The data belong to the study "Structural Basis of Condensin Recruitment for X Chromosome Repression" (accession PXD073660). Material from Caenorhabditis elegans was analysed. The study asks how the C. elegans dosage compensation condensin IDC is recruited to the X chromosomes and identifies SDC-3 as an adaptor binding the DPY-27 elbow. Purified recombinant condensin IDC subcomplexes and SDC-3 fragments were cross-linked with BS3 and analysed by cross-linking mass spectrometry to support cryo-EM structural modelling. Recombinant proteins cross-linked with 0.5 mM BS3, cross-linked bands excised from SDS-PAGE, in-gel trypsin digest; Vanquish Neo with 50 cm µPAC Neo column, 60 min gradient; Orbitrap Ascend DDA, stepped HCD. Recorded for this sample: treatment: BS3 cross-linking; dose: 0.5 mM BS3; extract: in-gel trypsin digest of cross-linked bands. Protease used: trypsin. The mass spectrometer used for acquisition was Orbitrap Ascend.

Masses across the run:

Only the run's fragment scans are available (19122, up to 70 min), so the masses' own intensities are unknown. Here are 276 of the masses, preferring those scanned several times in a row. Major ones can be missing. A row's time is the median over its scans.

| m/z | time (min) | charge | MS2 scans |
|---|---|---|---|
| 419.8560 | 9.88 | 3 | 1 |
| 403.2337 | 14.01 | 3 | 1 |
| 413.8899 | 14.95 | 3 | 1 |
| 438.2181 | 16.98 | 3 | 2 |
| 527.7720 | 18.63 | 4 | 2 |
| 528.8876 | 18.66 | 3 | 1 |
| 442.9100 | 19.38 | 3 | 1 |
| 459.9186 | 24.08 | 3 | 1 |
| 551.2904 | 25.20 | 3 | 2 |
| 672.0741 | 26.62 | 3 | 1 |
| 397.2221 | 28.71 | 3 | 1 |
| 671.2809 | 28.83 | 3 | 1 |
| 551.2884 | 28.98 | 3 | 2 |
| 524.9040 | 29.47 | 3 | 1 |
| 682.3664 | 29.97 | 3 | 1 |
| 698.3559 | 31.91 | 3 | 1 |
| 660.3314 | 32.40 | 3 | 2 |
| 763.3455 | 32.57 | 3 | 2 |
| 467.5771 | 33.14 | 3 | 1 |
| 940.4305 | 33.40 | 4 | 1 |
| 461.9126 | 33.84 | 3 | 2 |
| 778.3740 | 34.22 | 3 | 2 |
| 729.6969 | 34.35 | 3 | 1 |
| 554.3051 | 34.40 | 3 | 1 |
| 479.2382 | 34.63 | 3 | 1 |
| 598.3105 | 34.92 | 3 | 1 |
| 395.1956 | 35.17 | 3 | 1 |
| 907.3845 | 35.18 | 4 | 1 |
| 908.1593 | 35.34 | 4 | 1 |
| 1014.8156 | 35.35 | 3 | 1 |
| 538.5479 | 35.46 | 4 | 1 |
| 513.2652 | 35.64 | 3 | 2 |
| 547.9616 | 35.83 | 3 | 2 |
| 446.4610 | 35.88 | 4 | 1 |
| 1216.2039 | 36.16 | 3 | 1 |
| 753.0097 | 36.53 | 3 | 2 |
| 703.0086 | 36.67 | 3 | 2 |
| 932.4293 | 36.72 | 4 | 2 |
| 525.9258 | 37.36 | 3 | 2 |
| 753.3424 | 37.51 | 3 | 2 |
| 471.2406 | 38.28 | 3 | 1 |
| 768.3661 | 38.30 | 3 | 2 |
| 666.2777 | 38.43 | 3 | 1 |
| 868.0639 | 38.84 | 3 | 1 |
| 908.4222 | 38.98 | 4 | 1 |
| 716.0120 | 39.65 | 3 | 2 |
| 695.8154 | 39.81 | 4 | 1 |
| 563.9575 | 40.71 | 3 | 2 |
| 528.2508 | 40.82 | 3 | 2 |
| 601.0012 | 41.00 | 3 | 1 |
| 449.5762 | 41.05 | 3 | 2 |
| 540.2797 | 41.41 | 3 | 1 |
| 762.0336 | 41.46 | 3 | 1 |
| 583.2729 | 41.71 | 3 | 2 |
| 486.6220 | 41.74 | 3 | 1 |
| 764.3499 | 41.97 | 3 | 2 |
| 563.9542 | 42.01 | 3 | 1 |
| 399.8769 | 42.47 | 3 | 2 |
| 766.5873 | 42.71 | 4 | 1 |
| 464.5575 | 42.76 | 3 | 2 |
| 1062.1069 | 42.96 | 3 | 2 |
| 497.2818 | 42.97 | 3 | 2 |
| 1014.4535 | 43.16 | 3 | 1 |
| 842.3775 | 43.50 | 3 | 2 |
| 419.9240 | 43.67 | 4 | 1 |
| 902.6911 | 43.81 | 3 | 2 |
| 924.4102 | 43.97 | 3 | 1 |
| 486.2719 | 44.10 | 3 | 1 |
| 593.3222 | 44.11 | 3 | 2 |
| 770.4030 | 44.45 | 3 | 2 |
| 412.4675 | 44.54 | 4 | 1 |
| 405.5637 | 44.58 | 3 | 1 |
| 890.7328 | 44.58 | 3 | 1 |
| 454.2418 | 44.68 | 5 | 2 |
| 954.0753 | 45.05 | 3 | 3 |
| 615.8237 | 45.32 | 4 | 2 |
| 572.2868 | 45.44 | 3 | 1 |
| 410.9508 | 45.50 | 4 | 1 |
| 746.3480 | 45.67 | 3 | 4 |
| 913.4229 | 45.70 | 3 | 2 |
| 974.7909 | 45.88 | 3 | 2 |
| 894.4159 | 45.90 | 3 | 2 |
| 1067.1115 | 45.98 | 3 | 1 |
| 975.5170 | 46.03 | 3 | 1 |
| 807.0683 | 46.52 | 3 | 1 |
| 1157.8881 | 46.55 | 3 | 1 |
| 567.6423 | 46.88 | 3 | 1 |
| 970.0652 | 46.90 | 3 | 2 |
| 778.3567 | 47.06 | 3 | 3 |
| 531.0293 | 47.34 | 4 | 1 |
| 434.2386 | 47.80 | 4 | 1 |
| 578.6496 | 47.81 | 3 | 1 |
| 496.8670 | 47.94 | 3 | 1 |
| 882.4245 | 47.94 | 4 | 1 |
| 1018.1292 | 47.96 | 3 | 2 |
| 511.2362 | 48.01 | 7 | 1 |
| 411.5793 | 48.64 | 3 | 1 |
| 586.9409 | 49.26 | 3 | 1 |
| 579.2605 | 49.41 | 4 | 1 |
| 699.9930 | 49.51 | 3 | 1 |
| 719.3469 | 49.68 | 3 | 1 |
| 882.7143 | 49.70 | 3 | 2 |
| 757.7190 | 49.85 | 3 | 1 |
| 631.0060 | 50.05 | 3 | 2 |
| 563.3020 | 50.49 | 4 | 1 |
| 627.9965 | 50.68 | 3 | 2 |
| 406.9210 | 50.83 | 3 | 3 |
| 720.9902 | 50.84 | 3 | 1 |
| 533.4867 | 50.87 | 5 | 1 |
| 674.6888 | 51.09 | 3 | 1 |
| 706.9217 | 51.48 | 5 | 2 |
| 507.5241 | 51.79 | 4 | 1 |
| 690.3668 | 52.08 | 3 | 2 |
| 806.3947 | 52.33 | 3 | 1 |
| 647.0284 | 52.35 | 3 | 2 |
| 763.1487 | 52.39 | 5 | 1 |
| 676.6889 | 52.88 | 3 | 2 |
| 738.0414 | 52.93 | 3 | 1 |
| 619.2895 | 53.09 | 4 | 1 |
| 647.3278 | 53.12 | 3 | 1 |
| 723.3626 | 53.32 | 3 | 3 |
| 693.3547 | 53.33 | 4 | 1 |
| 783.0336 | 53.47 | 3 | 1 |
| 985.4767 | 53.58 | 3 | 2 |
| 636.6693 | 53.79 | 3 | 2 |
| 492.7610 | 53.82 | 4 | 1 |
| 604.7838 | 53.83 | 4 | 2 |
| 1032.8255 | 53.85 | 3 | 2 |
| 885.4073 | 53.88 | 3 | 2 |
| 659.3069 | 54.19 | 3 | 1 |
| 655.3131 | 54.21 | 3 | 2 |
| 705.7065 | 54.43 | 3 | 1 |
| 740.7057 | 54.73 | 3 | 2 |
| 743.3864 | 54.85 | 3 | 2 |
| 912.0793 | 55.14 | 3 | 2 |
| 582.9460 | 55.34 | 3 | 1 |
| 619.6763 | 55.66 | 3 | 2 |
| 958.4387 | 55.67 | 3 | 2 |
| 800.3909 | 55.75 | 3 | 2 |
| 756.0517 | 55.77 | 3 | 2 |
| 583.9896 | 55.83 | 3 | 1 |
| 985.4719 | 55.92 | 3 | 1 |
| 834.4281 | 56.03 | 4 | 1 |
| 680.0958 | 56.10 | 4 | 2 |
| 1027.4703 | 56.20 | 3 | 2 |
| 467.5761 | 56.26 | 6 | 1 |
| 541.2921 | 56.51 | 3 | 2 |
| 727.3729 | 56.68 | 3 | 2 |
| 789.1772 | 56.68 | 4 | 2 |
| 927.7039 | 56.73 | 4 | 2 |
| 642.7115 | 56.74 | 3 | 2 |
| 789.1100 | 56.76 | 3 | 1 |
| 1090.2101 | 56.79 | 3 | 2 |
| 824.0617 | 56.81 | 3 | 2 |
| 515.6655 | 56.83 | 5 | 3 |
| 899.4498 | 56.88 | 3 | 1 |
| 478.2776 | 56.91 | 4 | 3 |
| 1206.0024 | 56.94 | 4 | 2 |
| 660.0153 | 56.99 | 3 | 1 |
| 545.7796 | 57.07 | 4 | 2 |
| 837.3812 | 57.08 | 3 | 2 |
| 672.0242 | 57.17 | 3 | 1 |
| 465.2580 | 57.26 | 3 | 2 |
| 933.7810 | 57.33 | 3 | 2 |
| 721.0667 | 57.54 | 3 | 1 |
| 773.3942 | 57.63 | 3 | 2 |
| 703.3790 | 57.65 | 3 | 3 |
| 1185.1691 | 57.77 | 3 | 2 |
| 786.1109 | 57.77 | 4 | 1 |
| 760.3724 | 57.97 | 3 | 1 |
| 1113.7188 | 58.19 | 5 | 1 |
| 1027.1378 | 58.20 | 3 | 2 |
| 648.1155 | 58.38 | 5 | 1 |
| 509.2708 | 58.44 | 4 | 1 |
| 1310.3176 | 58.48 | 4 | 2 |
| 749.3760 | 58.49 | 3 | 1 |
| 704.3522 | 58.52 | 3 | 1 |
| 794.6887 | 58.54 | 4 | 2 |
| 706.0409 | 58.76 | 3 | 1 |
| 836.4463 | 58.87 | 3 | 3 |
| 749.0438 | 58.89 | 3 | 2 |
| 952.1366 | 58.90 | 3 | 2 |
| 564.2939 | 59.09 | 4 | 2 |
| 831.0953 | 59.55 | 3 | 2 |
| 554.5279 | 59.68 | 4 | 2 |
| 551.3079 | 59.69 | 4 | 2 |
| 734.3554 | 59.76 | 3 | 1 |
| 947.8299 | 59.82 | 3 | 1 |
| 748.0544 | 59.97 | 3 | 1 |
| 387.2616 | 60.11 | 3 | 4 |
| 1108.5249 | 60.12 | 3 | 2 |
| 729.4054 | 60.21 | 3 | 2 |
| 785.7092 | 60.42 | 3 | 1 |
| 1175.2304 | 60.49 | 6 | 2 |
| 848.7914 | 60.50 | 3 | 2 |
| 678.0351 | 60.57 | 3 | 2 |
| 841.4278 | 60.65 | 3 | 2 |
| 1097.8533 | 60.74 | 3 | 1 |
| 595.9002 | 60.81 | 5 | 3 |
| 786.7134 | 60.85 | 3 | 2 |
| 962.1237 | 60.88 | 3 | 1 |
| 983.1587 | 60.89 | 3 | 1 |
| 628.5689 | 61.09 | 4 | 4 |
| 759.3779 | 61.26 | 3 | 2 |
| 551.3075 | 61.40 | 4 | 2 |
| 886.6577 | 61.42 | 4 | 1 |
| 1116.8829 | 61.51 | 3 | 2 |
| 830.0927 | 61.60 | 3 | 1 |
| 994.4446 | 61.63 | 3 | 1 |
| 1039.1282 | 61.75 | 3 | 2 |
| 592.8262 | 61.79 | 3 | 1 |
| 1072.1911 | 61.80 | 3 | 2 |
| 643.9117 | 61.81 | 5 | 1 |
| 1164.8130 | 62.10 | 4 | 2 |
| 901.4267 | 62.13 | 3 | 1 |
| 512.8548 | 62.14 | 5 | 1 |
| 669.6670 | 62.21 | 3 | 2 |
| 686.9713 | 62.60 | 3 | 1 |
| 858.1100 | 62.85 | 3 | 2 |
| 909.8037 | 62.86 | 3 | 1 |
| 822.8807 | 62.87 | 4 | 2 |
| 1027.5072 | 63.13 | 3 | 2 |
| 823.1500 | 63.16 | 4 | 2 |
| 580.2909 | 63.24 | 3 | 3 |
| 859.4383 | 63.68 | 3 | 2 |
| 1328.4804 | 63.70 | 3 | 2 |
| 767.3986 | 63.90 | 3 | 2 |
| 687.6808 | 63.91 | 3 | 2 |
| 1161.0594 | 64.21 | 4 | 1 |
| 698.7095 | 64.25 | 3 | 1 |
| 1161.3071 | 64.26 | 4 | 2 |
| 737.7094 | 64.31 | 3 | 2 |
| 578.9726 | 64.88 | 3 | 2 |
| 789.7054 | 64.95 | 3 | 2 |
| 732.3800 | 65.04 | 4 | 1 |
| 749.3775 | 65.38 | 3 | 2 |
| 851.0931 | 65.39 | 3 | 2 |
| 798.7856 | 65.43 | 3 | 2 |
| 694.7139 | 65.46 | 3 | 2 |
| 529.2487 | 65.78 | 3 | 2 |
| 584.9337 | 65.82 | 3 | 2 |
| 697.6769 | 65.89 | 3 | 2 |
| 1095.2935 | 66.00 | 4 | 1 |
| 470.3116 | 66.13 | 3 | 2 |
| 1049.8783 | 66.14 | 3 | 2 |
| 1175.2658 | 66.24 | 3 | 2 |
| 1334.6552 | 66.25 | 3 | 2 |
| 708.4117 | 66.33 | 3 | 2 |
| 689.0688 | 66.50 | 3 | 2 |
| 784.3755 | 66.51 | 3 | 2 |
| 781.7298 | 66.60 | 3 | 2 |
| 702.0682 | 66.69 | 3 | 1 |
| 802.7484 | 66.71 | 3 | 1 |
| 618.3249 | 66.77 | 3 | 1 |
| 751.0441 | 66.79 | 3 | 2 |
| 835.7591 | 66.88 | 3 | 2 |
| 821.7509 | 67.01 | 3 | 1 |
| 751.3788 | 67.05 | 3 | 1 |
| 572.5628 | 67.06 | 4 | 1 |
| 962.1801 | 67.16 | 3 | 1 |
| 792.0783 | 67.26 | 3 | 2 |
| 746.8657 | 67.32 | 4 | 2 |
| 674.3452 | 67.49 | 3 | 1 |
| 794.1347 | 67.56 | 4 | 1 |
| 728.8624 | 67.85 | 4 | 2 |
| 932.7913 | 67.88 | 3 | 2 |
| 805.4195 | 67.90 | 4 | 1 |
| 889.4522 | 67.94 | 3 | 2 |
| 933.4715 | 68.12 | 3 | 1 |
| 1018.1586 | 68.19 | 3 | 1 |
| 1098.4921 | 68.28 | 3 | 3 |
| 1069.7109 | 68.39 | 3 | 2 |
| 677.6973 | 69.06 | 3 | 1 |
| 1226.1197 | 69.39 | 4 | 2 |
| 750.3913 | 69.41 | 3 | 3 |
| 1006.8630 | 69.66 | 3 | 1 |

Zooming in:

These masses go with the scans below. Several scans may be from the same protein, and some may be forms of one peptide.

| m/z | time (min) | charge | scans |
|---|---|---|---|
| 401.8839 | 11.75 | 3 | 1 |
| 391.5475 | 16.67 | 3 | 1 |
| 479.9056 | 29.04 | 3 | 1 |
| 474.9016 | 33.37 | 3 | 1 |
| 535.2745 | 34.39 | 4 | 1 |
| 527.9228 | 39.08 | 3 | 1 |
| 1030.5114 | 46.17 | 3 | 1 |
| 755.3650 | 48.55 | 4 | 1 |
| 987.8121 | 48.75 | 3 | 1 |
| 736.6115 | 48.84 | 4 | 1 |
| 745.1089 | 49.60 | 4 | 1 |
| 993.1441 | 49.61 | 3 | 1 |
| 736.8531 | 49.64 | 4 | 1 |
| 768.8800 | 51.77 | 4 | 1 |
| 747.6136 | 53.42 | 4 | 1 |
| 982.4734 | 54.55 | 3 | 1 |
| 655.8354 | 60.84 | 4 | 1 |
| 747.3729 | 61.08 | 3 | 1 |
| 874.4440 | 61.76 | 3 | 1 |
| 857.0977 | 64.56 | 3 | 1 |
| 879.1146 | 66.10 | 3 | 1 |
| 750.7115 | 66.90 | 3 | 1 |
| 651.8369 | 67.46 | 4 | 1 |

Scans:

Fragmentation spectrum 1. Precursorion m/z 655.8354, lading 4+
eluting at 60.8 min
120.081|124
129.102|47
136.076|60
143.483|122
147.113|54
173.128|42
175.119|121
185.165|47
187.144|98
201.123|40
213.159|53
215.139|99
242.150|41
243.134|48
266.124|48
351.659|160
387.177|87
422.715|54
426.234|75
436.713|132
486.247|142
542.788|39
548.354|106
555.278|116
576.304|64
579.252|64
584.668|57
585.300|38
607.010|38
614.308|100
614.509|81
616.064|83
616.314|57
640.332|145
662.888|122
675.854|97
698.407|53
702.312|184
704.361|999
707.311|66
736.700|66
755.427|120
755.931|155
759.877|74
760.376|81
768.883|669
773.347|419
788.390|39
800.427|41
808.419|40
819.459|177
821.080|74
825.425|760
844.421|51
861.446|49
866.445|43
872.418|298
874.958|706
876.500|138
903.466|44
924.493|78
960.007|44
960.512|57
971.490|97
Labelled peaks:
- 175.119: y1
- 576.304: y9++
- 640.332: y10++
- 675.854: y11++
- 704.361: y12++
- 768.883: y13++
- 825.425: y14++
- 874.958: y15++
- 924.493: y16++
- 960.007: y17++
- 426.234: b4
- 555.278: b5
- 702.312: b6
- 773.347: b7
- 872.418: b8
- 971.490: b9
- 759.877: y13-H2O++
- 760.376: y13-NH3++
- 866.445: y15-NH3++
- 808.419: b8-CH4SO
- 844.421: a8
- 173.128: internal SI-CO
- 185.165: internal VL-CO
- 201.123: internal SI
- 213.159: internal VL
- 215.139: internal LE-CO
- 242.150: internal IQ
- 243.134: internal LE
- 136.076: immonium Y
- 960.512: y17++ isotope
Candidate sequences: {"[Delta:H(2)C(2)]-ASIQEM[Oxidation]AVVLEGAQC[Carbamidomethyl]IIGYRVDR": "favoured, 65%"}
Protein: Condensin complex subunit dpy-26 (dpy-26, G5EGE9), if the peptide is right

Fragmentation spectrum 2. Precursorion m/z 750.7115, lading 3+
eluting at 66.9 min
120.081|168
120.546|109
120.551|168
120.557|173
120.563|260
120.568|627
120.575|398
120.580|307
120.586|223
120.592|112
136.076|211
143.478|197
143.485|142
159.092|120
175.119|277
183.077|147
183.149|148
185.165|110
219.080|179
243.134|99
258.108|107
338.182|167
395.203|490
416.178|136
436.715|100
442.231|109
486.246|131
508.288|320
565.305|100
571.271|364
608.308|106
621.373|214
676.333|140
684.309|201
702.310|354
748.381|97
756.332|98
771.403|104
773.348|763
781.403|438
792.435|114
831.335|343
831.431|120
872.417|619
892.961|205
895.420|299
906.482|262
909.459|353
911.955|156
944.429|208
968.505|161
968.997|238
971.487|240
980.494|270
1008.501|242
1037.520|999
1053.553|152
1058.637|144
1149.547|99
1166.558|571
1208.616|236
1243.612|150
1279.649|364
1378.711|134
Labelled peaks:
- 175.119: y1
- 338.182: y2
- 395.203: y3
- 508.288: y4
- 621.373: y5
- 781.403: y6
- 909.459: y7
- 980.494: y8
- 1037.520: y9
- 1166.558: y10
- 1279.649: y11
- 1378.711: y12
- 968.997: y17++
- 442.231: b4
- 571.271: b5
- 702.310: b6
- 773.348: b7
- 872.417: b8
- 971.487: b9
- 1149.547: y10-NH3
- 831.431: y15-H2O++
- 183.077: b2-H2O
- 684.309: b6-H2O
- 756.332: b7-NH3
- 243.134: internal LE
- 258.108: internal QE
- 136.076: immonium Y
Candidate sequences: {"[Acetyl]-ASIQEMAVVLEGAQC[Carbamidomethyl]IIGYR": "favoured, 75%"}
Protein: Condensin complex subunit dpy-26 (dpy-26, G5EGE9), if the peptide is right

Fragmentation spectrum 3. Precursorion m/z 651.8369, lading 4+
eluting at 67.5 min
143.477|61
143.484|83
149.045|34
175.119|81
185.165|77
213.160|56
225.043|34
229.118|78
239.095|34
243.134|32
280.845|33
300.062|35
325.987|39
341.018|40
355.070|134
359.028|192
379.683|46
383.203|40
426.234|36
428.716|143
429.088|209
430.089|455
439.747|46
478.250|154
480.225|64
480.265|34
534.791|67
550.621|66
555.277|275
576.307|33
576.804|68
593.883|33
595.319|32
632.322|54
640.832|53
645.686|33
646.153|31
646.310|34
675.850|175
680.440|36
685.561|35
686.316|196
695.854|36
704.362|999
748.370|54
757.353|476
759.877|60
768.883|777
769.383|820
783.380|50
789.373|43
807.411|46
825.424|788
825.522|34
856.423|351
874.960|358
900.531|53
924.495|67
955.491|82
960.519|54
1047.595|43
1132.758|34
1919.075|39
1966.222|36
Labelled peaks:
- 175.119: y1
- 383.203: y6++
- 439.747: y7++
- 576.307: y9++
- 675.850: y11++
- 704.362: y12++
- 768.883: y13++
- 825.424: y14++
- 550.621: y14+++
- 874.960: y15++
- 924.495: y16++
- 807.411: y21+++
- 426.234: b4
- 555.277: b5
- 686.316: b6
- 757.353: b7
- 856.423: b8
- 955.491: b9
- 748.370: y6-NH3
- 695.854: y12-NH3++
- 759.877: y13-H2O++
- 185.165: internal VL-CO
- 213.160: internal VL
- 243.134: internal LE
- 769.383: y13++ isotope
Candidate sequences: {"[Delta:H(2)C(2)]-ASIQEMAVVLEGAQC[Carbamidomethyl]IIGYRVDR": "favoured, 75%"}
Protein: Condensin complex subunit dpy-26 (dpy-26, G5EGE9), if the peptide is right

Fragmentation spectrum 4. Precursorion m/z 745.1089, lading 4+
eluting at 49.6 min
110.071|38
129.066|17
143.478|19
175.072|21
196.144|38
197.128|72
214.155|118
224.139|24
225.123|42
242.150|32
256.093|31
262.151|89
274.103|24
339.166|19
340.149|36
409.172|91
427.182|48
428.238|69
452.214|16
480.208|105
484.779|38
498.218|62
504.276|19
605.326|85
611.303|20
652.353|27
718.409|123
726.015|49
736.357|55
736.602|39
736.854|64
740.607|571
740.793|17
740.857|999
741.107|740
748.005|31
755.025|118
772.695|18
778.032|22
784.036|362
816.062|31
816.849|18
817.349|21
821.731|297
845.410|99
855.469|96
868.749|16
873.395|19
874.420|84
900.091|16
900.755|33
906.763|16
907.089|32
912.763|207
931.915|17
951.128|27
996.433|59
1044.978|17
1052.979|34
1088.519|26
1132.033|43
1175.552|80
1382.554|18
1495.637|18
Labelled peaks:
- 262.151: y2
- 504.276: y4
- 605.326: y5
- 718.409: y6
- 855.469: y7
- 428.238: y7++
- 484.779: y8++
- 1088.519: y19++
- 726.015: y19+++
- 1132.033: y20++
- 755.025: y20+++
- 1175.552: y21++
- 784.036: y21+++
- 821.731: y22+++
- 845.410: y23+++
- 874.420: y24+++
- 912.763: y25+++
- 242.150: b2
- 224.139: b2-H2O
- 225.123: b2-NH3
- 339.166: b3-H2O
- 340.149: b3-NH3
- 427.182: b4-NH3
- 498.218: b5-NH3
- 611.303: b6-NH3
- 931.915: b18-H2O++
- 996.433: b19-H2O++
- 1052.979: b20-H2O++
- 214.155: a2
- 740.607: prec-H2O++++
- 740.857: prec-NH3++++
- 175.072: internal SS
- 256.093: internal DSA-H2O
- 274.103: internal DSA
- 110.071: immonium H
- 741.107: prec-NH3++++ isotope
Candidate sequences: {"QIDSALSSGTVM[Dioxidation]RDSNGEEIHLTLESR": "favoured, 75%"}
Protein: Condensin complex subunit dpy-26 (dpy-26, G5EGE9), if the peptide is right

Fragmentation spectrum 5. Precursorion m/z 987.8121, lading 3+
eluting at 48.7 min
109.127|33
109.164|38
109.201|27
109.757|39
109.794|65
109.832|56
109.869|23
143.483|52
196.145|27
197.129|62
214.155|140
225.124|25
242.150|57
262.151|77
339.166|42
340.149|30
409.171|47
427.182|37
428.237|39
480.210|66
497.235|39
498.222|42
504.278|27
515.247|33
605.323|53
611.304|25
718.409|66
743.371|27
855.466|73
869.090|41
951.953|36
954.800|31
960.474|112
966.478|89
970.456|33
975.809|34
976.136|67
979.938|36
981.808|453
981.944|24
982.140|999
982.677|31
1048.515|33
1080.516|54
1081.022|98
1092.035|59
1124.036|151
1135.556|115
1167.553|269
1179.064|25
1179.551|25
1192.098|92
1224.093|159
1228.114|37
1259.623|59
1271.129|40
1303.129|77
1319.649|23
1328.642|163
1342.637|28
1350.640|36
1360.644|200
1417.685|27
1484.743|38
Labelled peaks:
- 262.151: y2
- 504.278: y4
- 605.323: y5
- 718.409: y6
- 855.466: y7
- 428.237: y7++
- 1484.743: y13
- 951.953: y16++
- 1080.516: y19++
- 1124.036: y20++
- 1167.553: y21++
- 1224.093: y22++
- 1259.623: y23++
- 1303.129: y24++
- 869.090: y24+++
- 1360.644: y25++
- 242.150: b2
- 515.247: b5
- 1179.064: b22++
- 1350.640: b25++
- 1048.515: y19-CH4SO++
- 1092.035: y20-CH4SO++
- 1135.556: y21-CH4SO++
- 1192.098: y22-CH4SO++
- 1271.129: y24-CH4SO++
- 1328.642: y25-CH4SO++
- 225.124: b2-NH3
- 339.166: b3-H2O
- 340.149: b3-NH3
- 427.182: b4-NH3
- 497.235: b5-H2O
- 498.222: b5-NH3
- 611.304: b6-NH3
- 214.155: a2
- 966.478: prec-CH4SO+++
- 981.808: prec-H2O+++
- 982.140: prec-NH3+++
- 1081.022: y19++ isotope
Candidate sequences: {"QIDSALSSGTVM[Oxidation]RDSNGEEIHLTLESR": "secure, 99%"}
Protein: Condensin complex subunit dpy-26 (dpy-26, G5EGE9)

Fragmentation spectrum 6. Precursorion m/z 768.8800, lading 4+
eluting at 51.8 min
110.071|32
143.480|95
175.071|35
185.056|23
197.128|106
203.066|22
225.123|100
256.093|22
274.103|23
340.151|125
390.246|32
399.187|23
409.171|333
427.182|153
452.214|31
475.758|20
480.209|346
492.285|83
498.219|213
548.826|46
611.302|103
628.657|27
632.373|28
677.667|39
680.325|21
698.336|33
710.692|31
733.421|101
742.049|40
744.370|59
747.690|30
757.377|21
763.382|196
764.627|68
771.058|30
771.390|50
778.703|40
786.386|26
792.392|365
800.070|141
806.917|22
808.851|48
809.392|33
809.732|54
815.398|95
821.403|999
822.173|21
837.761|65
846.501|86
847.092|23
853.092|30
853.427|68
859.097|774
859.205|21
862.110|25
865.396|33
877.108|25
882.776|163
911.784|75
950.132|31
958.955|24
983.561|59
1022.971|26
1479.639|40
Labelled peaks:
- 390.246: y3
- 632.373: y5
- 733.421: y6
- 846.501: y7
- 983.561: y8
- 492.285: y8++
- 548.826: y9++
- 806.917: y14++
- 628.657: y16+++
- 677.667: y17+++
- 710.692: y18+++
- 744.370: y19+++
- 763.382: y20+++
- 792.392: y21+++
- 821.403: y22+++
- 859.097: y23+++
- 882.776: y24+++
- 911.784: y25+++
- 950.132: y26+++
- 225.123: b2
- 340.151: b3
- 427.182: b4
- 498.219: b5
- 611.302: b6
- 698.336: b7
- 409.171: b4-H2O
- 480.209: b5-H2O
- 680.325: b7-H2O
- 197.128: a2
- 399.187: a4
- 764.627: prec-NH3++++
- 175.071: internal SS
- 185.056: internal DS-H2O
- 203.066: internal DS
- 256.093: internal DSA-H2O
- 274.103: internal DSA
- 110.071: immonium H
Candidate sequences: {"[Gln->pyro-Glu]-QIDSALSSGTVM[Oxidation]RDSNGEEIHLTLESRK": "secure, 99%"}
Protein: Condensin complex subunit dpy-26 (dpy-26, G5EGE9)

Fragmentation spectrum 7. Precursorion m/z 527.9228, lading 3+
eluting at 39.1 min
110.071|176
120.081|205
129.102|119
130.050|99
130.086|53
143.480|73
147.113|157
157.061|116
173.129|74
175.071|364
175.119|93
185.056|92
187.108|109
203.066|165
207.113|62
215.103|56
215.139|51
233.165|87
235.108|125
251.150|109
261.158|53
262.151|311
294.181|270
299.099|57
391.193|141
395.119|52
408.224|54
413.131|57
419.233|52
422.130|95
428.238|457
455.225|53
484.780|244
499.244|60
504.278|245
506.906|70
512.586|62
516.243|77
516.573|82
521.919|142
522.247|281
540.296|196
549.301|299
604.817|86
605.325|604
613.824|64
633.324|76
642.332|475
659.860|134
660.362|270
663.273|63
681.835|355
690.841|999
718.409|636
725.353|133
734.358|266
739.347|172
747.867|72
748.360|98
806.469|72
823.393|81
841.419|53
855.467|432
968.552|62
Labelled peaks:
- 175.119: y1
- 262.151: y2
- 391.193: y3
- 504.278: y4
- 605.325: y5
- 718.409: y6
- 855.467: y7
- 428.238: y7++
- 968.552: y8
- 484.780: y8++
- 549.301: y9++
- 604.817: y10++
- 633.324: y11++
- 203.066: b2
- 419.233: y7-H2O++
- 540.296: y9-H2O++
- 681.835: y12-NH3++
- 725.353: y13-NH3++
- 185.056: b2-H2O
- 299.099: b3-H2O
- 175.071: a2
- 521.919: prec-H2O+++
- 522.247: prec-NH3+++
- 215.139: internal LT
- 251.150: internal IH
- 110.071: immonium H
Candidate sequences: {"DSNGE[Dehydrated]EIHLTLESR": "outside chance, 30%", "DSNGEE[Dehydrated]IHLTLESR": "outside chance, 30%", "DS[Dehydrated]NGEEIHLTLESR": "outside chance, 15%", "D[Dehydrated]SNGEEIHLTLESR": "outside chance, 10%"}
The doubt is over which residue is modified.
Protein: Condensin complex subunit dpy-26 (dpy-26, G5EGE9)

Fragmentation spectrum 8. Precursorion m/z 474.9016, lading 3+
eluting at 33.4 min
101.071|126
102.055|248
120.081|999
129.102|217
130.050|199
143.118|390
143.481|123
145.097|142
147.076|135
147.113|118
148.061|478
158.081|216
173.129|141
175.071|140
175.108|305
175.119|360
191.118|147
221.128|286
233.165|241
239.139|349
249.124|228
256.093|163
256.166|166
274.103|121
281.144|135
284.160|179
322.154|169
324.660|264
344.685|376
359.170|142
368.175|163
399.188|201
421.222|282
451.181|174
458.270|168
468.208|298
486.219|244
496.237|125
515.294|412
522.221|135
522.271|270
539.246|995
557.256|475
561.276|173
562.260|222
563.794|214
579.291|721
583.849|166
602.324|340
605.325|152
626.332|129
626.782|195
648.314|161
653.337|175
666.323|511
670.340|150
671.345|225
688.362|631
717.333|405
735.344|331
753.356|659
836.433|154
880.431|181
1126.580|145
Labelled peaks:
- 175.119: y1
- 322.154: y2
- 421.222: y3
- 522.271: y4
- 579.291: y5
- 666.323: y6
- 753.356: y7
- 284.160: b2
- 399.188: b3
- 486.219: b4
- 557.256: b5
- 670.340: b6
- 458.270: y4-CH4SO
- 515.294: y5-CH4SO
- 561.276: y5-H2O
- 562.260: y5-NH3
- 281.144: y5-H2O++
- 602.324: y6-CH4SO
- 648.314: y6-H2O
- 324.660: y6-H2O++
- 735.344: y7-H2O
- 368.175: y7-H2O++
- 468.208: b4-H2O
- 539.246: b5-H2O
- 256.166: a2
- 147.076: internal SS-CO
- 175.071: internal SS
- 256.093: internal DSA-H2O
- 274.103: internal DSA
- 101.071: immonium Q
Candidate sequences: {"[Acetyl]-QIDSALSSGTVM[Oxidation]R": "probable, 90%"}
Protein: Condensin complex subunit dpy-26 (dpy-26, G5EGE9)

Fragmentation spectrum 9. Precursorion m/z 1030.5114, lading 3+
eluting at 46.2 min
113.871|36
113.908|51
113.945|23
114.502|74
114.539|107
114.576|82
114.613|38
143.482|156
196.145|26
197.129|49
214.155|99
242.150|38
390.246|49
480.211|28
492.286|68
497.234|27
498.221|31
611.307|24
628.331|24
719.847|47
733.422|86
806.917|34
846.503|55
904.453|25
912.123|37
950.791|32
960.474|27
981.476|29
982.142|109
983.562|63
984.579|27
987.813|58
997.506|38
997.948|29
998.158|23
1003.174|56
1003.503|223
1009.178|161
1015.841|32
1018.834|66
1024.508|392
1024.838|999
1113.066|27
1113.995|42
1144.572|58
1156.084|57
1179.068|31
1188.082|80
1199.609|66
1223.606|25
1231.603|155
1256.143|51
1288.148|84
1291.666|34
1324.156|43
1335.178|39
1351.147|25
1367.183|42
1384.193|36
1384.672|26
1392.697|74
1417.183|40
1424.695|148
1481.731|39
Relative to scan 6, this peptide measures about 17.02 Da heavier. Shared peaks include scan 6's y3, y6, y7, y8, y8++ and y14++. Shifted by that mass: that scan's b2 to 242.150, b6 to 628.331.
Labelled peaks:
- 390.246: y3
- 733.422: y6
- 846.503: y7
- 983.562: y8
- 492.286: y8++
- 806.917: y14++
- 1144.572: y20++
- 1188.082: y21++
- 1231.603: y22++
- 1288.148: y23++
- 1367.183: y25++
- 1424.695: y26++
- 242.150: b2
- 628.331: b6
- 960.474: b10
- 1179.068: b22++
- 1156.084: y21-CH4SO++
- 1199.609: y22-CH4SO++
- 1256.143: y23-CH4SO++
- 1335.178: y25-CH4SO++
- 1392.697: y26-CH4SO++
- 497.234: b5-H2O
- 498.221: b5-NH3
- 611.307: b6-NH3
- 1113.995: b21-NH3++
- 214.155: a2
- 1009.178: prec-CH4SO+++
- 1024.508: prec-H2O+++
- 1024.838: prec-NH3+++
Candidate sequences: {"QIDSALSSGTVM[Oxidation]RDSNGEEIHLTLESRK": "probable, 90%"}
Protein: Condensin complex subunit dpy-26 (dpy-26, G5EGE9)

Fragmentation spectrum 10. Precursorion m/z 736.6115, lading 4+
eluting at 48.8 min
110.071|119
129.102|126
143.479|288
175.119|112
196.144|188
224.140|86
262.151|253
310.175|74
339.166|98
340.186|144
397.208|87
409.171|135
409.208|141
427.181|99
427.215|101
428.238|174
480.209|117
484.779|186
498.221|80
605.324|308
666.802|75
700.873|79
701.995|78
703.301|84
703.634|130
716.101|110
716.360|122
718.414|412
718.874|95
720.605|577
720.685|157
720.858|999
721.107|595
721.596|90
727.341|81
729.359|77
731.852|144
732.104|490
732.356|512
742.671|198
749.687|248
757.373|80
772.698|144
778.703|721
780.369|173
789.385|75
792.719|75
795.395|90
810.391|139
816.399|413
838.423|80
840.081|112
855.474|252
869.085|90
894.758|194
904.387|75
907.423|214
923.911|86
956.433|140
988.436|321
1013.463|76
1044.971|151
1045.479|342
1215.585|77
Labelled peaks:
- 175.119: y1
- 262.151: y2
- 605.324: y5
- 718.414: y6
- 855.474: y7
- 428.238: y7++
- 484.779: y8++
- 720.685: y19+++
- 749.687: y20+++
- 778.703: y21+++
- 816.399: y22+++
- 840.081: y23+++
- 869.085: y24+++
- 339.166: b3
- 923.911: b18++
- 988.436: b19++
- 1044.971: b20++
- 742.671: b21+++
- 780.369: b22+++
- 894.758: b25+++
- 1215.585: y22-NH3++
- 224.140: b2-H2O
- 409.171: b4-NH3
- 480.209: b5-NH3
- 720.605: prec-CH4SO++++
- 732.104: prec-H2O++++
- 732.356: prec-NH3++++
- 110.071: immonium H
- 720.858: prec-CH4SO++++ isotope
- 721.107: prec-CH4SO++++ 2nd isotope
- 1045.479: b20++ isotope
Candidate sequences: {"QID[Dehydrated]SALSSGTVM[Oxidation]RDSNGEEIHLTLESR": "outside chance, 20%", "QIDS[Dehydrated]ALSSGTVM[Oxidation]RDSNGEEIHLTLESR": "outside chance, 15%", "QIDSALSSGT[Dehydrated]VM[Oxidation]RDSNGEEIHLTLESR": "outside chance, 10%", "QIDSALS[Dehydrated]SGTVM[Oxidation]RDSNGEEIHLTLESR": "outside chance, 10%"}
The doubt is over which residue is modified.
Protein: Condensin complex subunit dpy-26 (dpy-26, G5EGE9), if the peptide is right

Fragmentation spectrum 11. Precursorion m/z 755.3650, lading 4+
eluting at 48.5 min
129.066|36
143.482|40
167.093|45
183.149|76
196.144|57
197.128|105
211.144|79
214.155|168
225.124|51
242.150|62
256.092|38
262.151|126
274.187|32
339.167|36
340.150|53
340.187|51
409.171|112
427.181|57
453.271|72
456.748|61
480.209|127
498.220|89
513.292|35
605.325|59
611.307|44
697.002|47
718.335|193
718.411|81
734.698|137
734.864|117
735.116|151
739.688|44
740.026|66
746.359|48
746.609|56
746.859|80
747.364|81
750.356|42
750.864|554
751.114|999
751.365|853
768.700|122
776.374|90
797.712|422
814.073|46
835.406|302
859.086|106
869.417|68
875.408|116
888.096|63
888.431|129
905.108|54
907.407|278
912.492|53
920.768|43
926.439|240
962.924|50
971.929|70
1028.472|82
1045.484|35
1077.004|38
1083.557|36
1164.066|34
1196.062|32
Labelled peaks:
- 262.151: y2
- 605.325: y5
- 718.411: y6
- 912.492: y7
- 456.748: y7++
- 513.292: y8++
- 739.688: y19+++
- 768.700: y20+++
- 1196.062: y21++
- 797.712: y21+++
- 835.406: y22+++
- 859.086: y23+++
- 888.096: y24+++
- 926.439: y25+++
- 242.150: b2
- 1164.066: y21-CH4SO++
- 225.124: b2-NH3
- 339.167: b3-H2O
- 340.150: b3-NH3
- 427.181: b4-NH3
- 498.220: b5-NH3
- 611.307: b6-NH3
- 214.155: a2
- 750.864: prec-H2O++++
- 751.114: prec-NH3++++
- 740.026: y19+++ isotope
- 751.365: prec-NH3++++ isotope
- 888.431: y24+++ isotope
Candidate sequences: {"QIDSALSSGTVM[Oxidation]RDSNGEEIH[Carbamidomethyl]LTLESR": "uncertain, 40%"}
Protein: Condensin complex subunit dpy-26 (dpy-26, G5EGE9), if the peptide is right

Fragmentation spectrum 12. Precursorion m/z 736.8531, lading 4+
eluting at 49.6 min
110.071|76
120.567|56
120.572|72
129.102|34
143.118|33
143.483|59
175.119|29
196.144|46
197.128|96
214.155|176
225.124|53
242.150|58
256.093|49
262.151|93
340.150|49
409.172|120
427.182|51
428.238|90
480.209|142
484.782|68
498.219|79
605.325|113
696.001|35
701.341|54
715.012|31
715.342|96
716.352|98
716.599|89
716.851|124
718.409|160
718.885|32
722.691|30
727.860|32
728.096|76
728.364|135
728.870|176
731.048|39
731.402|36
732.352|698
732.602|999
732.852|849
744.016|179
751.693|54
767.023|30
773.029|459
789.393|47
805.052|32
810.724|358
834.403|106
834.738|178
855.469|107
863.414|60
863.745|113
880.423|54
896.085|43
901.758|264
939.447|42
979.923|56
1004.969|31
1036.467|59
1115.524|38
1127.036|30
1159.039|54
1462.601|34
Against scan 5, the neutral mass is about 17.03 Da lighter. The peaks in common include scan 5's y2, y5, y6, y7 and y7++. Shifted by that mass: that scan's b2 to 225.124, b5 to 498.219.
Labelled peaks:
- 175.119: y1
- 262.151: y2
- 605.325: y5
- 718.409: y6
- 855.469: y7
- 428.238: y7++
- 484.782: y8++
- 225.124: b2
- 340.150: b3
- 427.182: b4
- 498.219: b5
- 1115.524: y20-NH3++
- 1159.039: y21-NH3++
- 409.172: b4-H2O
- 480.209: b5-H2O
- 979.923: b19-H2O++
- 1036.467: b20-H2O++
- 197.128: a2
- 732.352: prec-H2O++++
- 732.602: prec-NH3++++
- 110.071: immonium H
- 732.852: prec-NH3++++ isotope
Candidate sequences: {"[Gln->pyro-Glu]-QIDSALSSGTVM[Oxidation]RDSNGEEIHLTLESR": "probable, 90%"}
Protein: Condensin complex subunit dpy-26 (dpy-26, G5EGE9)

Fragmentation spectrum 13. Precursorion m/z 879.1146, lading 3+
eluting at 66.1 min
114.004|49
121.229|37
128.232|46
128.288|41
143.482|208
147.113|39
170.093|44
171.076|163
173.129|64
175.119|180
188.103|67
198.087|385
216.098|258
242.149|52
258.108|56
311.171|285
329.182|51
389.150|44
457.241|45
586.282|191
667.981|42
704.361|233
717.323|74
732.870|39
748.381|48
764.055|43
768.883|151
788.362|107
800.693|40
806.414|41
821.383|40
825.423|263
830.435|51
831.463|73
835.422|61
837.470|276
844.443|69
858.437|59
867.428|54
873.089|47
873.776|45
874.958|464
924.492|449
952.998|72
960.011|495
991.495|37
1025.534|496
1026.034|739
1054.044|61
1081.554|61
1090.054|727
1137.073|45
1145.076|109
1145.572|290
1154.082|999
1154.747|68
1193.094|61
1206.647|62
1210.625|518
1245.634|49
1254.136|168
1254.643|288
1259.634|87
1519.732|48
Labelled peaks:
- 175.119: y1
- 704.361: y12++
- 768.883: y13++
- 825.423: y14++
- 874.958: y15++
- 924.492: y16++
- 960.011: y17++
- 1025.534: y18++
- 1090.054: y19++
- 1154.082: y20++
- 1210.625: y21++
- 1254.136: y22++
- 216.098: b2
- 329.182: b3
- 457.241: b4
- 586.282: b5
- 717.323: b6
- 788.362: b7
- 1519.732: y13-NH3
- 1145.076: y20-H2O++
- 1145.572: y20-NH3++
- 1245.634: y22-NH3++
- 198.087: b2-H2O
- 311.171: b3-H2O
- 188.103: a2
- 242.149: internal IQ
- 258.108: internal QE
- 389.150: internal QEM
- 1026.034: y18++ isotope
- 1254.643: y22++ isotope
Candidate sequences: {"[Carbamidomethyl]-ASIQEMAVVLEGAQC[Carbamidomethyl]IIGYRVDR": "probable, 85%"}
Protein: Condensin complex subunit dpy-26 (dpy-26, G5EGE9)

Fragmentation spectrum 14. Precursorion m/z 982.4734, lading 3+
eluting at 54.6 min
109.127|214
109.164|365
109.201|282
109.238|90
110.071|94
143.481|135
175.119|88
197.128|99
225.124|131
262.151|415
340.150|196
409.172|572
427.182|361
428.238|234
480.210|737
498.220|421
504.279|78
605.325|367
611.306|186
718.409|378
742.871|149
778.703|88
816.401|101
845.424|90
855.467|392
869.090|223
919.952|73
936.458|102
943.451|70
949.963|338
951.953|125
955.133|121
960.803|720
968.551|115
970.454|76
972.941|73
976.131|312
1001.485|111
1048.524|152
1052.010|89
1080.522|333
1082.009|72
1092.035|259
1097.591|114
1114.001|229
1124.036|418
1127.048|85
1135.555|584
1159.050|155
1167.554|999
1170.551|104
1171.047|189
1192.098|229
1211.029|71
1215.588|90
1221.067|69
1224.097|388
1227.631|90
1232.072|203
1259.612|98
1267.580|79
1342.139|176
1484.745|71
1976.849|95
Against scan 5, the neutral mass is about 16.02 Da lighter. The peaks in common include scan 5's y2, y4, y5, y6, y7, y7++ and y13. Shifted by that mass, divided by the ion's charge: that scan's b22++ to 1171.047.
Labelled peaks:
- 175.119: y1
- 262.151: y2
- 504.279: y4
- 605.325: y5
- 718.409: y6
- 855.467: y7
- 428.238: y7++
- 968.551: y8
- 1097.591: y9
- 1484.745: y13
- 742.871: y13++
- 1171.047: b22++
- 225.124: b2-NH3
- 340.150: b3-NH3
- 427.182: b4-NH3
- 498.220: b5-NH3
- 611.306: b6-NH3
- 110.071: immonium H
Candidate sequences: {"QIDSALSSGTVMRDSNGEEIHLTLESR": "probable, 90%"}
Protein: Condensin complex subunit dpy-26 (dpy-26, G5EGE9)

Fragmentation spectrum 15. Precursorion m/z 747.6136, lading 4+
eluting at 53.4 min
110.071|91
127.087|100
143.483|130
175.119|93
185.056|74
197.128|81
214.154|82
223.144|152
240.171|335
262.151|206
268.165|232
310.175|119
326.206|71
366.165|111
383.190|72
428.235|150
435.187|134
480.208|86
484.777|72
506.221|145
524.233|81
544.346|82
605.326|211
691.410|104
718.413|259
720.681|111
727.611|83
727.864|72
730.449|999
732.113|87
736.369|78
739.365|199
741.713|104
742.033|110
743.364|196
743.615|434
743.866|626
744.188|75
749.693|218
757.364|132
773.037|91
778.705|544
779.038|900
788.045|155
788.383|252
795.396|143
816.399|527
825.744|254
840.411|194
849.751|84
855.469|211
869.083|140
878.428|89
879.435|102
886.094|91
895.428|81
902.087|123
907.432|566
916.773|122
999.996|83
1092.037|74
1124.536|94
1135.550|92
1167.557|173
Relative to scan 5, the neutral mass is about 26.01 Da heavier. Recurring here: that scan's y2, y5, y6, y7, y7++, y21++ and y24+++. Moved by the same mass: scan 5's b2 to 268.165.
Labelled peaks:
- 175.119: y1
- 262.151: y2
- 605.326: y5
- 718.413: y6
- 855.469: y7
- 428.235: y7++
- 484.777: y8++
- 878.428: y15++
- 720.681: y19+++
- 749.693: y20+++
- 1167.557: y21++
- 778.705: y21+++
- 816.399: y22+++
- 869.083: y24+++
- 907.432: y25+++
- 268.165: b2
- 383.190: b3
- 1135.550: y21-CH4SO++
- 366.165: b3-NH3
- 524.233: b5-NH3
- 127.087: a1
- 240.171: a2
- 743.364: prec-NH3++++
- 110.071: immonium H
- 743.615: prec-NH3++++ isotope
- 743.866: prec-NH3++++ 2nd isotope
- 779.038: y21+++ isotope
Candidate sequences: {"[Delta:H(2)C(2)]-QIDSALSSGTVM[Oxidation]RDSNGEEIHLTLESR": "favoured, 70%"}
Protein: Condensin complex subunit dpy-26 (dpy-26, G5EGE9), if the peptide is right

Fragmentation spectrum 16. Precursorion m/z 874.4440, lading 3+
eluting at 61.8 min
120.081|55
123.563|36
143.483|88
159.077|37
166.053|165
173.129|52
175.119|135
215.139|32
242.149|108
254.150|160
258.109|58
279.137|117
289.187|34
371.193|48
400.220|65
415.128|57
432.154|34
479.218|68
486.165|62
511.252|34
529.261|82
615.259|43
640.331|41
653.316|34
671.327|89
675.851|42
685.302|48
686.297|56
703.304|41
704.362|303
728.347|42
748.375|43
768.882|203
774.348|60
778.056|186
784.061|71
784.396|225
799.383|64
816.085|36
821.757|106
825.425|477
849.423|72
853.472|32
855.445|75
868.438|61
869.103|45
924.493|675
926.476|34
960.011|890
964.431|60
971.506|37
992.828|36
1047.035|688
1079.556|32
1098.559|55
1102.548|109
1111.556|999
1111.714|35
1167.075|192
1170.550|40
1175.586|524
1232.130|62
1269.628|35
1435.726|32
Labelled peaks: none
Candidate sequences: unidentified

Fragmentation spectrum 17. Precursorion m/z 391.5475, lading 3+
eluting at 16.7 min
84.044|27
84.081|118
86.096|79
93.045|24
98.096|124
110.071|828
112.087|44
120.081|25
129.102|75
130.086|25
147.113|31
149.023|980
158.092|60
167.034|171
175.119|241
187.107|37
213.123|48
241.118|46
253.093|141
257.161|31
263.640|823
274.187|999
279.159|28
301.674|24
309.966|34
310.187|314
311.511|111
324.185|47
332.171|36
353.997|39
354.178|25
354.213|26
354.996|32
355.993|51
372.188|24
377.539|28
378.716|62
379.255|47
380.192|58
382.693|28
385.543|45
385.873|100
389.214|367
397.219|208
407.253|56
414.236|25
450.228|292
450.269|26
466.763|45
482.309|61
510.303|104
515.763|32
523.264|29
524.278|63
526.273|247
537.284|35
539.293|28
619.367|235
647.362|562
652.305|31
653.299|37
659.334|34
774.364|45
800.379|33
Labelled peaks:
- 175.119: y1
- 274.187: y2
- 389.214: y3
- 526.273: y4
- 263.640: y4++
- 332.171: y5++
- 466.763: y7++
- 311.511: y7+++
- 524.278: y8++
- 241.118: b2
- 397.219: b3
- 510.303: b4
- 647.362: b5
- 324.185: b5++
- 450.228: b7++
- 158.092: y1-NH3
- 257.161: y2-NH3
- 372.188: y3-NH3
- 515.763: y8-NH3++
- 380.192: b3-NH3
- 98.096: a1
- 213.123: a2
- 482.309: a4
- 619.367: a5
- 385.543: prec-H2O+++
- 385.873: prec-NH3+++
- 253.093: internal HD
- 407.253: internal RLH
- 86.096: immonium L/I
- 110.071: immonium H
- 112.087: immonium R-NH3
Candidate sequences: {"[Delta:H(2)C(2)]-VDRLHHDVR": "probable, 90%"}
Protein: Condensin complex subunit dpy-26 (dpy-26, G5EGE9)

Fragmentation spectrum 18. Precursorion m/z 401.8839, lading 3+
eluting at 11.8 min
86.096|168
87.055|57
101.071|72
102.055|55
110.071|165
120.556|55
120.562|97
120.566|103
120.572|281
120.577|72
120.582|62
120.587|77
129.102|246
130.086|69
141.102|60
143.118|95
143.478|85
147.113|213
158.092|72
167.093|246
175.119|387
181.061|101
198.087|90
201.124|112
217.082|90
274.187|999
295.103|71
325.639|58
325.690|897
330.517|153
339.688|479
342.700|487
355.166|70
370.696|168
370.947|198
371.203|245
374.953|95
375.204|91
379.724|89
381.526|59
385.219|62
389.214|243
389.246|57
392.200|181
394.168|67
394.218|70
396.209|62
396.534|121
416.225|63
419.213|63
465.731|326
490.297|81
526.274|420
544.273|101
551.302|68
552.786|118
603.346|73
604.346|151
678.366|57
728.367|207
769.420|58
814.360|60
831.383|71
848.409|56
Against scan 17, the neutral mass is about 31.01 Da heavier. Shared peaks include scan 17's y1, y2, y3 and y4. Shifted by that mass, divided by the ion's charge: scan 17's b5 to 678.366, b5++ to 339.688, b7++ to 465.731.
Labelled peaks:
- 175.119: y1
- 274.187: y2
- 389.214: y3
- 526.274: y4
- 330.517: y7+++
- 552.786: y8++
- 371.203: b3
- 678.366: b5
- 339.688: b5++
- 465.731: b7++
- 158.092: y1-NH3
- 544.273: y8-NH3++
- 396.209: prec-NH3+++
- 385.219: internal DRL
- 86.096: immonium L/I
- 110.071: immonium H
Candidate sequences: {"VDRLH[Carbamidomethyl]HDVR": "favoured, 70%"}
Protein: Condensin complex subunit dpy-26 (dpy-26, G5EGE9), if the peptide is right

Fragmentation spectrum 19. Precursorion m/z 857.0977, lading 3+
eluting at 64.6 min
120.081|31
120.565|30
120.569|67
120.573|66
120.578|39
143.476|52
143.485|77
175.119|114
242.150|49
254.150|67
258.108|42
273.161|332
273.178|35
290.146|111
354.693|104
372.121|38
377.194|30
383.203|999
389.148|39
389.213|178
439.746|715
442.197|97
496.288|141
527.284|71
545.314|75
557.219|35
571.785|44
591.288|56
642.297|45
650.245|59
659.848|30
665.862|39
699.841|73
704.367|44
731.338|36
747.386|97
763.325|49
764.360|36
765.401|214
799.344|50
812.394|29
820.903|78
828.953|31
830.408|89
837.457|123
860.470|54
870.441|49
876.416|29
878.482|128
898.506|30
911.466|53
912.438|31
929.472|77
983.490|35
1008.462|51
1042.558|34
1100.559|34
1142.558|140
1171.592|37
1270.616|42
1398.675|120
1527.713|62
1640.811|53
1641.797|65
Labelled peaks:
- 175.119: y1
- 290.146: y2
- 389.213: y3
- 545.314: y4
- 273.161: y4++
- 354.693: y5++
- 765.401: y6
- 383.203: y6++
- 878.482: y7
- 439.746: y7++
- 496.288: y8++
- 1142.558: y9
- 571.785: y9++
- 1270.616: y10
- 1398.675: y12
- 699.841: y12++
- 1527.713: y13
- 764.360: y13++
- 1640.811: y14
- 820.903: y14++
- 870.441: y15++
- 731.338: b7
- 830.408: b8
- 929.472: b9
- 1042.558: b10
- 1171.592: b11
- 747.386: y6-H2O
- 860.470: y7-H2O
- 254.150: b3-H2O
- 642.297: b6-H2O
- 812.394: b8-H2O
- 911.466: b9-H2O
- 912.438: b9-NH3
- 242.150: internal IQ
- 258.108: internal QE
- 377.194: internal GYR
- 389.148: internal QEM
Candidate sequences: {"ASIQEMAVVLEGAQC[Trioxidation]IIGYRVDR": "probable, 90%"}
Protein: Condensin complex subunit dpy-26 (dpy-26, G5EGE9)

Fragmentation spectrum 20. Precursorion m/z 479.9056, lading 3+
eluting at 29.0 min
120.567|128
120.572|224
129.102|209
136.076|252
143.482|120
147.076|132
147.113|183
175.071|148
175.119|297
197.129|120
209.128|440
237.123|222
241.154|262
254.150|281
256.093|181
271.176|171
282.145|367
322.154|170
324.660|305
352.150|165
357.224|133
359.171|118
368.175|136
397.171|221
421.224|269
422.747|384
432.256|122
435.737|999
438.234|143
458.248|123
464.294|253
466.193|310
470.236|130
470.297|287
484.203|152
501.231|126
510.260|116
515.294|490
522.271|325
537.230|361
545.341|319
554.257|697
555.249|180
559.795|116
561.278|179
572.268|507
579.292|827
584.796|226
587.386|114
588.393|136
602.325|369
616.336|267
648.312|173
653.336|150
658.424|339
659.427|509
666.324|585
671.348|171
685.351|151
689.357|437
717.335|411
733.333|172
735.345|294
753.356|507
Relative to scan 8, the neutral mass is about 15.01 Da heavier. The peaks in common include scan 8's y1, y2, y3, y4, y5, y6 and y7. Shifted by that mass: scan 8's b4 to 501.231, b5 to 572.268, b6 to 685.351.
Labelled peaks:
- 175.119: y1
- 322.154: y2
- 421.224: y3
- 522.271: y4
- 579.292: y5
- 666.324: y6
- 753.356: y7
- 501.231: b4
- 572.268: b5
- 685.351: b6
- 357.224: y3-CH4SO
- 515.294: y5-CH4SO
- 561.278: y5-H2O
- 602.325: y6-CH4SO
- 648.312: y6-H2O
- 324.660: y6-H2O++
- 689.357: y7-CH4SO
- 735.345: y7-H2O
- 368.175: y7-H2O++
- 282.145: b2-NH3
- 397.171: b3-NH3
- 484.203: b4-NH3
- 554.257: b5-H2O
- 271.176: a2
Candidate sequences: {"[Carbamidomethyl]-QIDSALSSGTVM[Oxidation]R": "uncertain, 55%", "QID[Carbamidomethyl]SALSSGTVM[Oxidation]R": "outside chance, 10%"}
The doubt is over which residue is modified.
Protein: Condensin complex subunit dpy-26 (dpy-26, G5EGE9), if the peptide is right

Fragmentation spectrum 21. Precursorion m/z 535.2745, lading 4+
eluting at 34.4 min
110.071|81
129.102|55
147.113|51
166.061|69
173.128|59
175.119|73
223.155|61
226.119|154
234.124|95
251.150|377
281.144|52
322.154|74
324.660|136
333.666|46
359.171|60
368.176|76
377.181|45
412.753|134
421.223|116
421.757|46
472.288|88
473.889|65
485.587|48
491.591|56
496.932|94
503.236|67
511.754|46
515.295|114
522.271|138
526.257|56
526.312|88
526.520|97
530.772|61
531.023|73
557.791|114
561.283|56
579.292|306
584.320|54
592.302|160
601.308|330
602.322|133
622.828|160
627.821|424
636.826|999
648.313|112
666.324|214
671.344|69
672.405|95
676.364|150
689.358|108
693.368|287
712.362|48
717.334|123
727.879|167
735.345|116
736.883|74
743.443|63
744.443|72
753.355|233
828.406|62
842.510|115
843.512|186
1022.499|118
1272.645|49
Against scan 8, this peptide measures about 715.39 Da heavier. Recurring here: that scan's y1, y2, y3, y4, y5, y6 and y7. Moved by the same mass: scan 8's b5 to 1272.645 (b11 here).
Labelled peaks:
- 175.119: y1
- 322.154: y2
- 421.223: y3
- 522.271: y4
- 579.292: y5
- 666.324: y6
- 333.666: y6++
- 753.355: y7
- 377.181: y7++
- 251.150: b2
- 503.236: b4
- 557.791: b9++
- 601.308: b10++
- 1272.645: b11
- 636.826: b11++
- 693.368: b12++
- 736.883: b13++
- 491.591: b13+++
- 515.295: y5-CH4SO
- 561.283: y5-H2O
- 281.144: y5-H2O++
- 602.322: y6-CH4SO
- 648.313: y6-H2O
- 324.660: y6-H2O++
- 689.358: y7-CH4SO
- 735.345: y7-H2O
- 368.176: y7-H2O++
- 592.302: b10-H2O++
- 627.821: b11-H2O++
- 727.879: b13-H2O++
- 223.155: a2
- 530.772: prec-H2O++++
- 531.023: prec-NH3++++
- 110.071: immonium H
Candidate sequences: {"LHHDVRQIDSALSSGTVM[Oxidation]R": "secure, 99%"}
Protein: Condensin complex subunit dpy-26 (dpy-26, G5EGE9)

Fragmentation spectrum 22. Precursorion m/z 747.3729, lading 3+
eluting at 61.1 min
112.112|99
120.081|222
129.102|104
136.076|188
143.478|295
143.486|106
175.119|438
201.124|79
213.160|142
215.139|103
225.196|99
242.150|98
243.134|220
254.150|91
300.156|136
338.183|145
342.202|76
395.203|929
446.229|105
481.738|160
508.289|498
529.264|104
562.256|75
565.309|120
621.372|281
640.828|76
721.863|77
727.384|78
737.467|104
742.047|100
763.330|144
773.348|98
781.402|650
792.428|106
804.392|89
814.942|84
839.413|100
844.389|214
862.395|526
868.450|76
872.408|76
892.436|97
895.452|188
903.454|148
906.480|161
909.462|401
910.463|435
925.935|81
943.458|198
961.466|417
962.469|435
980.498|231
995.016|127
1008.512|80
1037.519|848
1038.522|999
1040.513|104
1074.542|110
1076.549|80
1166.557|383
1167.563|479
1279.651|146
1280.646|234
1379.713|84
Labelled peaks:
- 175.119: y1
- 338.183: y2
- 395.203: y3
- 508.289: y4
- 621.372: y5
- 781.402: y6
- 909.462: y7
- 980.498: y8
- 1037.519: y9
- 1166.557: y10
- 1279.651: y11
- 529.264: b5
- 763.330: b7
- 862.395: b8
- 961.466: b9
- 1074.542: b10
- 892.436: y7-NH3
- 254.150: b3-H2O
- 844.389: b8-H2O
- 943.458: b9-H2O
- 201.124: internal SI
- 213.160: internal VL
- 215.139: internal LE-CO
- 242.150: internal IQ
- 243.134: internal LE
- 300.156: internal LEG
- 342.202: internal VLE
- 136.076: immonium Y
- 910.463: y7 isotope
- 962.469: b9 isotope
- 1038.522: y9 isotope
- 1167.563: y10 isotope
Candidate sequences: {"ASIQEM[Dioxidation]AVVLEGAQC[Carbamidomethyl]IIGYR": "probable, 90%"}
Protein: Condensin complex subunit dpy-26 (dpy-26, G5EGE9)

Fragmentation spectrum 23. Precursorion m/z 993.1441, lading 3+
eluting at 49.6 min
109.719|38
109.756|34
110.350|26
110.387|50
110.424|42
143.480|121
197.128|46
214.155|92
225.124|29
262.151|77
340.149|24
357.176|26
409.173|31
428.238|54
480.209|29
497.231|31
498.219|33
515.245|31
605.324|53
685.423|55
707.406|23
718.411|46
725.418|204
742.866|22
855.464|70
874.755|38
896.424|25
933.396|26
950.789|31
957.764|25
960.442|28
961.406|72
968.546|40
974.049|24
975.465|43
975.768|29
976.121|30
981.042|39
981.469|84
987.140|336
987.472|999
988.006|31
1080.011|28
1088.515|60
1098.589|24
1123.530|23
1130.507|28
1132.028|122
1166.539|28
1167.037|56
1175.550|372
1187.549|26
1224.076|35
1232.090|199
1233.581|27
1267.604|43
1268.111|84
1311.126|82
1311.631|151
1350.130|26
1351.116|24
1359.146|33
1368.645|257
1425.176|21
Compared with scan 14, this peptide measures about 32.01 Da heavier. The peaks in common include that scan's y2, y5, y6, y7, y7++, y8 and y13++.
Labelled peaks:
- 262.151: y2
- 605.324: y5
- 718.411: y6
- 855.464: y7
- 428.238: y7++
- 968.546: y8
- 742.866: y13++
- 1088.515: y19++
- 1132.028: y20++
- 1175.550: y21++
- 1232.090: y22++
- 1267.604: y23++
- 1311.126: y24++
- 1368.645: y25++
- 1425.176: y26++
- 357.176: b3
- 515.245: b5
- 1130.507: b21++
- 1080.011: y19-NH3++
- 1123.530: y20-NH3++
- 1166.539: y21-H2O++
- 1167.037: y21-NH3++
- 225.124: b2-NH3
- 340.149: b3-NH3
- 497.231: b5-H2O
- 498.219: b5-NH3
- 1350.130: b25-NH3++
- 214.155: a2
- 987.140: prec-H2O+++
- 987.472: prec-NH3+++
- 1268.111: y23++ isotope
- 1311.631: y24++ isotope
Candidate sequences: {"QIDSALSSGTVM[Dioxidation]RDSNGEEIHLTLESR": "favoured, 80%"}
Protein: Condensin complex subunit dpy-26 (dpy-26, G5EGE9), if the peptide is right

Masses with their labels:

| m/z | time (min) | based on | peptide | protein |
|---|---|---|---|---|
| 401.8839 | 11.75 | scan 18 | VDRLH[Carbamidomethyl]HDVR (uncertain) | dpy-26, if the peptide is right |
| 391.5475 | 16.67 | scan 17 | [Delta:H(2)C(2)]-VDRLHHDVR | dpy-26 |
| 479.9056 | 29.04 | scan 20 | [Carbamidomethyl]-QIDSALSSGTVM[Oxidation]R (uncertain) | dpy-26, if the peptide is right |
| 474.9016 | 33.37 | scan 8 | [Acetyl]-QIDSALSSGTVM[Oxidation]R | dpy-26 |
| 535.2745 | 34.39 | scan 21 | LHHDVRQIDSALSSGTVM[Oxidation]R | dpy-26 |
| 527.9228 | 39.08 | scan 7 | DSNGE[Dehydrated]EIHLTLESR (site uncertain) | dpy-26 |
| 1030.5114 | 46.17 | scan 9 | QIDSALSSGTVM[Oxidation]RDSNGEEIHLTLESRK | dpy-26 |
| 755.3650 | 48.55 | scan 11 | QIDSALSSGTVM[Oxidation]RDSNGEEIH[Carbamidomethyl]LTLESR (only a guess) | dpy-26, if the peptide is right |
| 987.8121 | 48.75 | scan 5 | QIDSALSSGTVM[Oxidation]RDSNGEEIHLTLESR | dpy-26 |
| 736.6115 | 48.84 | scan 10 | QID[Dehydrated]SALSSGTVM[Oxidation]RDSNGEEIHLTLESR (only a guess) | dpy-26, if the peptide is right |
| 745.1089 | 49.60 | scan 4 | QIDSALSSGTVM[Dioxidation]RDSNGEEIHLTLESR (uncertain) | dpy-26, if the peptide is right |
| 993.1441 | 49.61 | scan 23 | QIDSALSSGTVM[Dioxidation]RDSNGEEIHLTLESR (uncertain) | dpy-26, if the peptide is right |
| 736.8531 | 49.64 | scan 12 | [Gln->pyro-Glu]-QIDSALSSGTVM[Oxidation]RDSNGEEIHLTLESR | dpy-26 |
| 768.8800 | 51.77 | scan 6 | [Gln->pyro-Glu]-QIDSALSSGTVM[Oxidation]RDSNGEEIHLTLESRK | dpy-26 |
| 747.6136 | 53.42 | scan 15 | [Delta:H(2)C(2)]-QIDSALSSGTVM[Oxidation]RDSNGEEIHLTLESR (uncertain) | dpy-26, if the peptide is right |
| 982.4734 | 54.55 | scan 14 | QIDSALSSGTVMRDSNGEEIHLTLESR | dpy-26 |
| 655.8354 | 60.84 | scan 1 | [Delta:H(2)C(2)]-ASIQEM[Oxidation]AVVLEGAQC[Carbamidomethyl]IIGYRVDR (uncertain) | dpy-26, if the peptide is right |
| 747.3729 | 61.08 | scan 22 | ASIQEM[Dioxidation]AVVLEGAQC[Carbamidomethyl]IIGYR | dpy-26 |
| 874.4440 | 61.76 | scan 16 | unknown | - |
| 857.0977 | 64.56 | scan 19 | ASIQEMAVVLEGAQC[Trioxidation]IIGYRVDR | dpy-26 |
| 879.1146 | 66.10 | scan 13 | [Carbamidomethyl]-ASIQEMAVVLEGAQC[Carbamidomethyl]IIGYRVDR | dpy-26 |
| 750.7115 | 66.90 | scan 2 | [Acetyl]-ASIQEMAVVLEGAQC[Carbamidomethyl]IIGYR (uncertain) | dpy-26, if the peptide is right |
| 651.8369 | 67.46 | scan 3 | [Delta:H(2)C(2)]-ASIQEMAVVLEGAQC[Carbamidomethyl]IIGYRVDR (uncertain) | dpy-26, if the peptide is right |

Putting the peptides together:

- Scans 5, 6, 7, 8, 9, 12, 13, 14, 17, 19, 21 and 22: 8 peptides of Condensin complex subunit dpy-26 (dpy-26, G5EGE9). These scans cover residues 92-148 of its 1263 residues. Scans 1, 2, 3, 4, 10, 11, 15, 18, 20 and 23 may belong here too.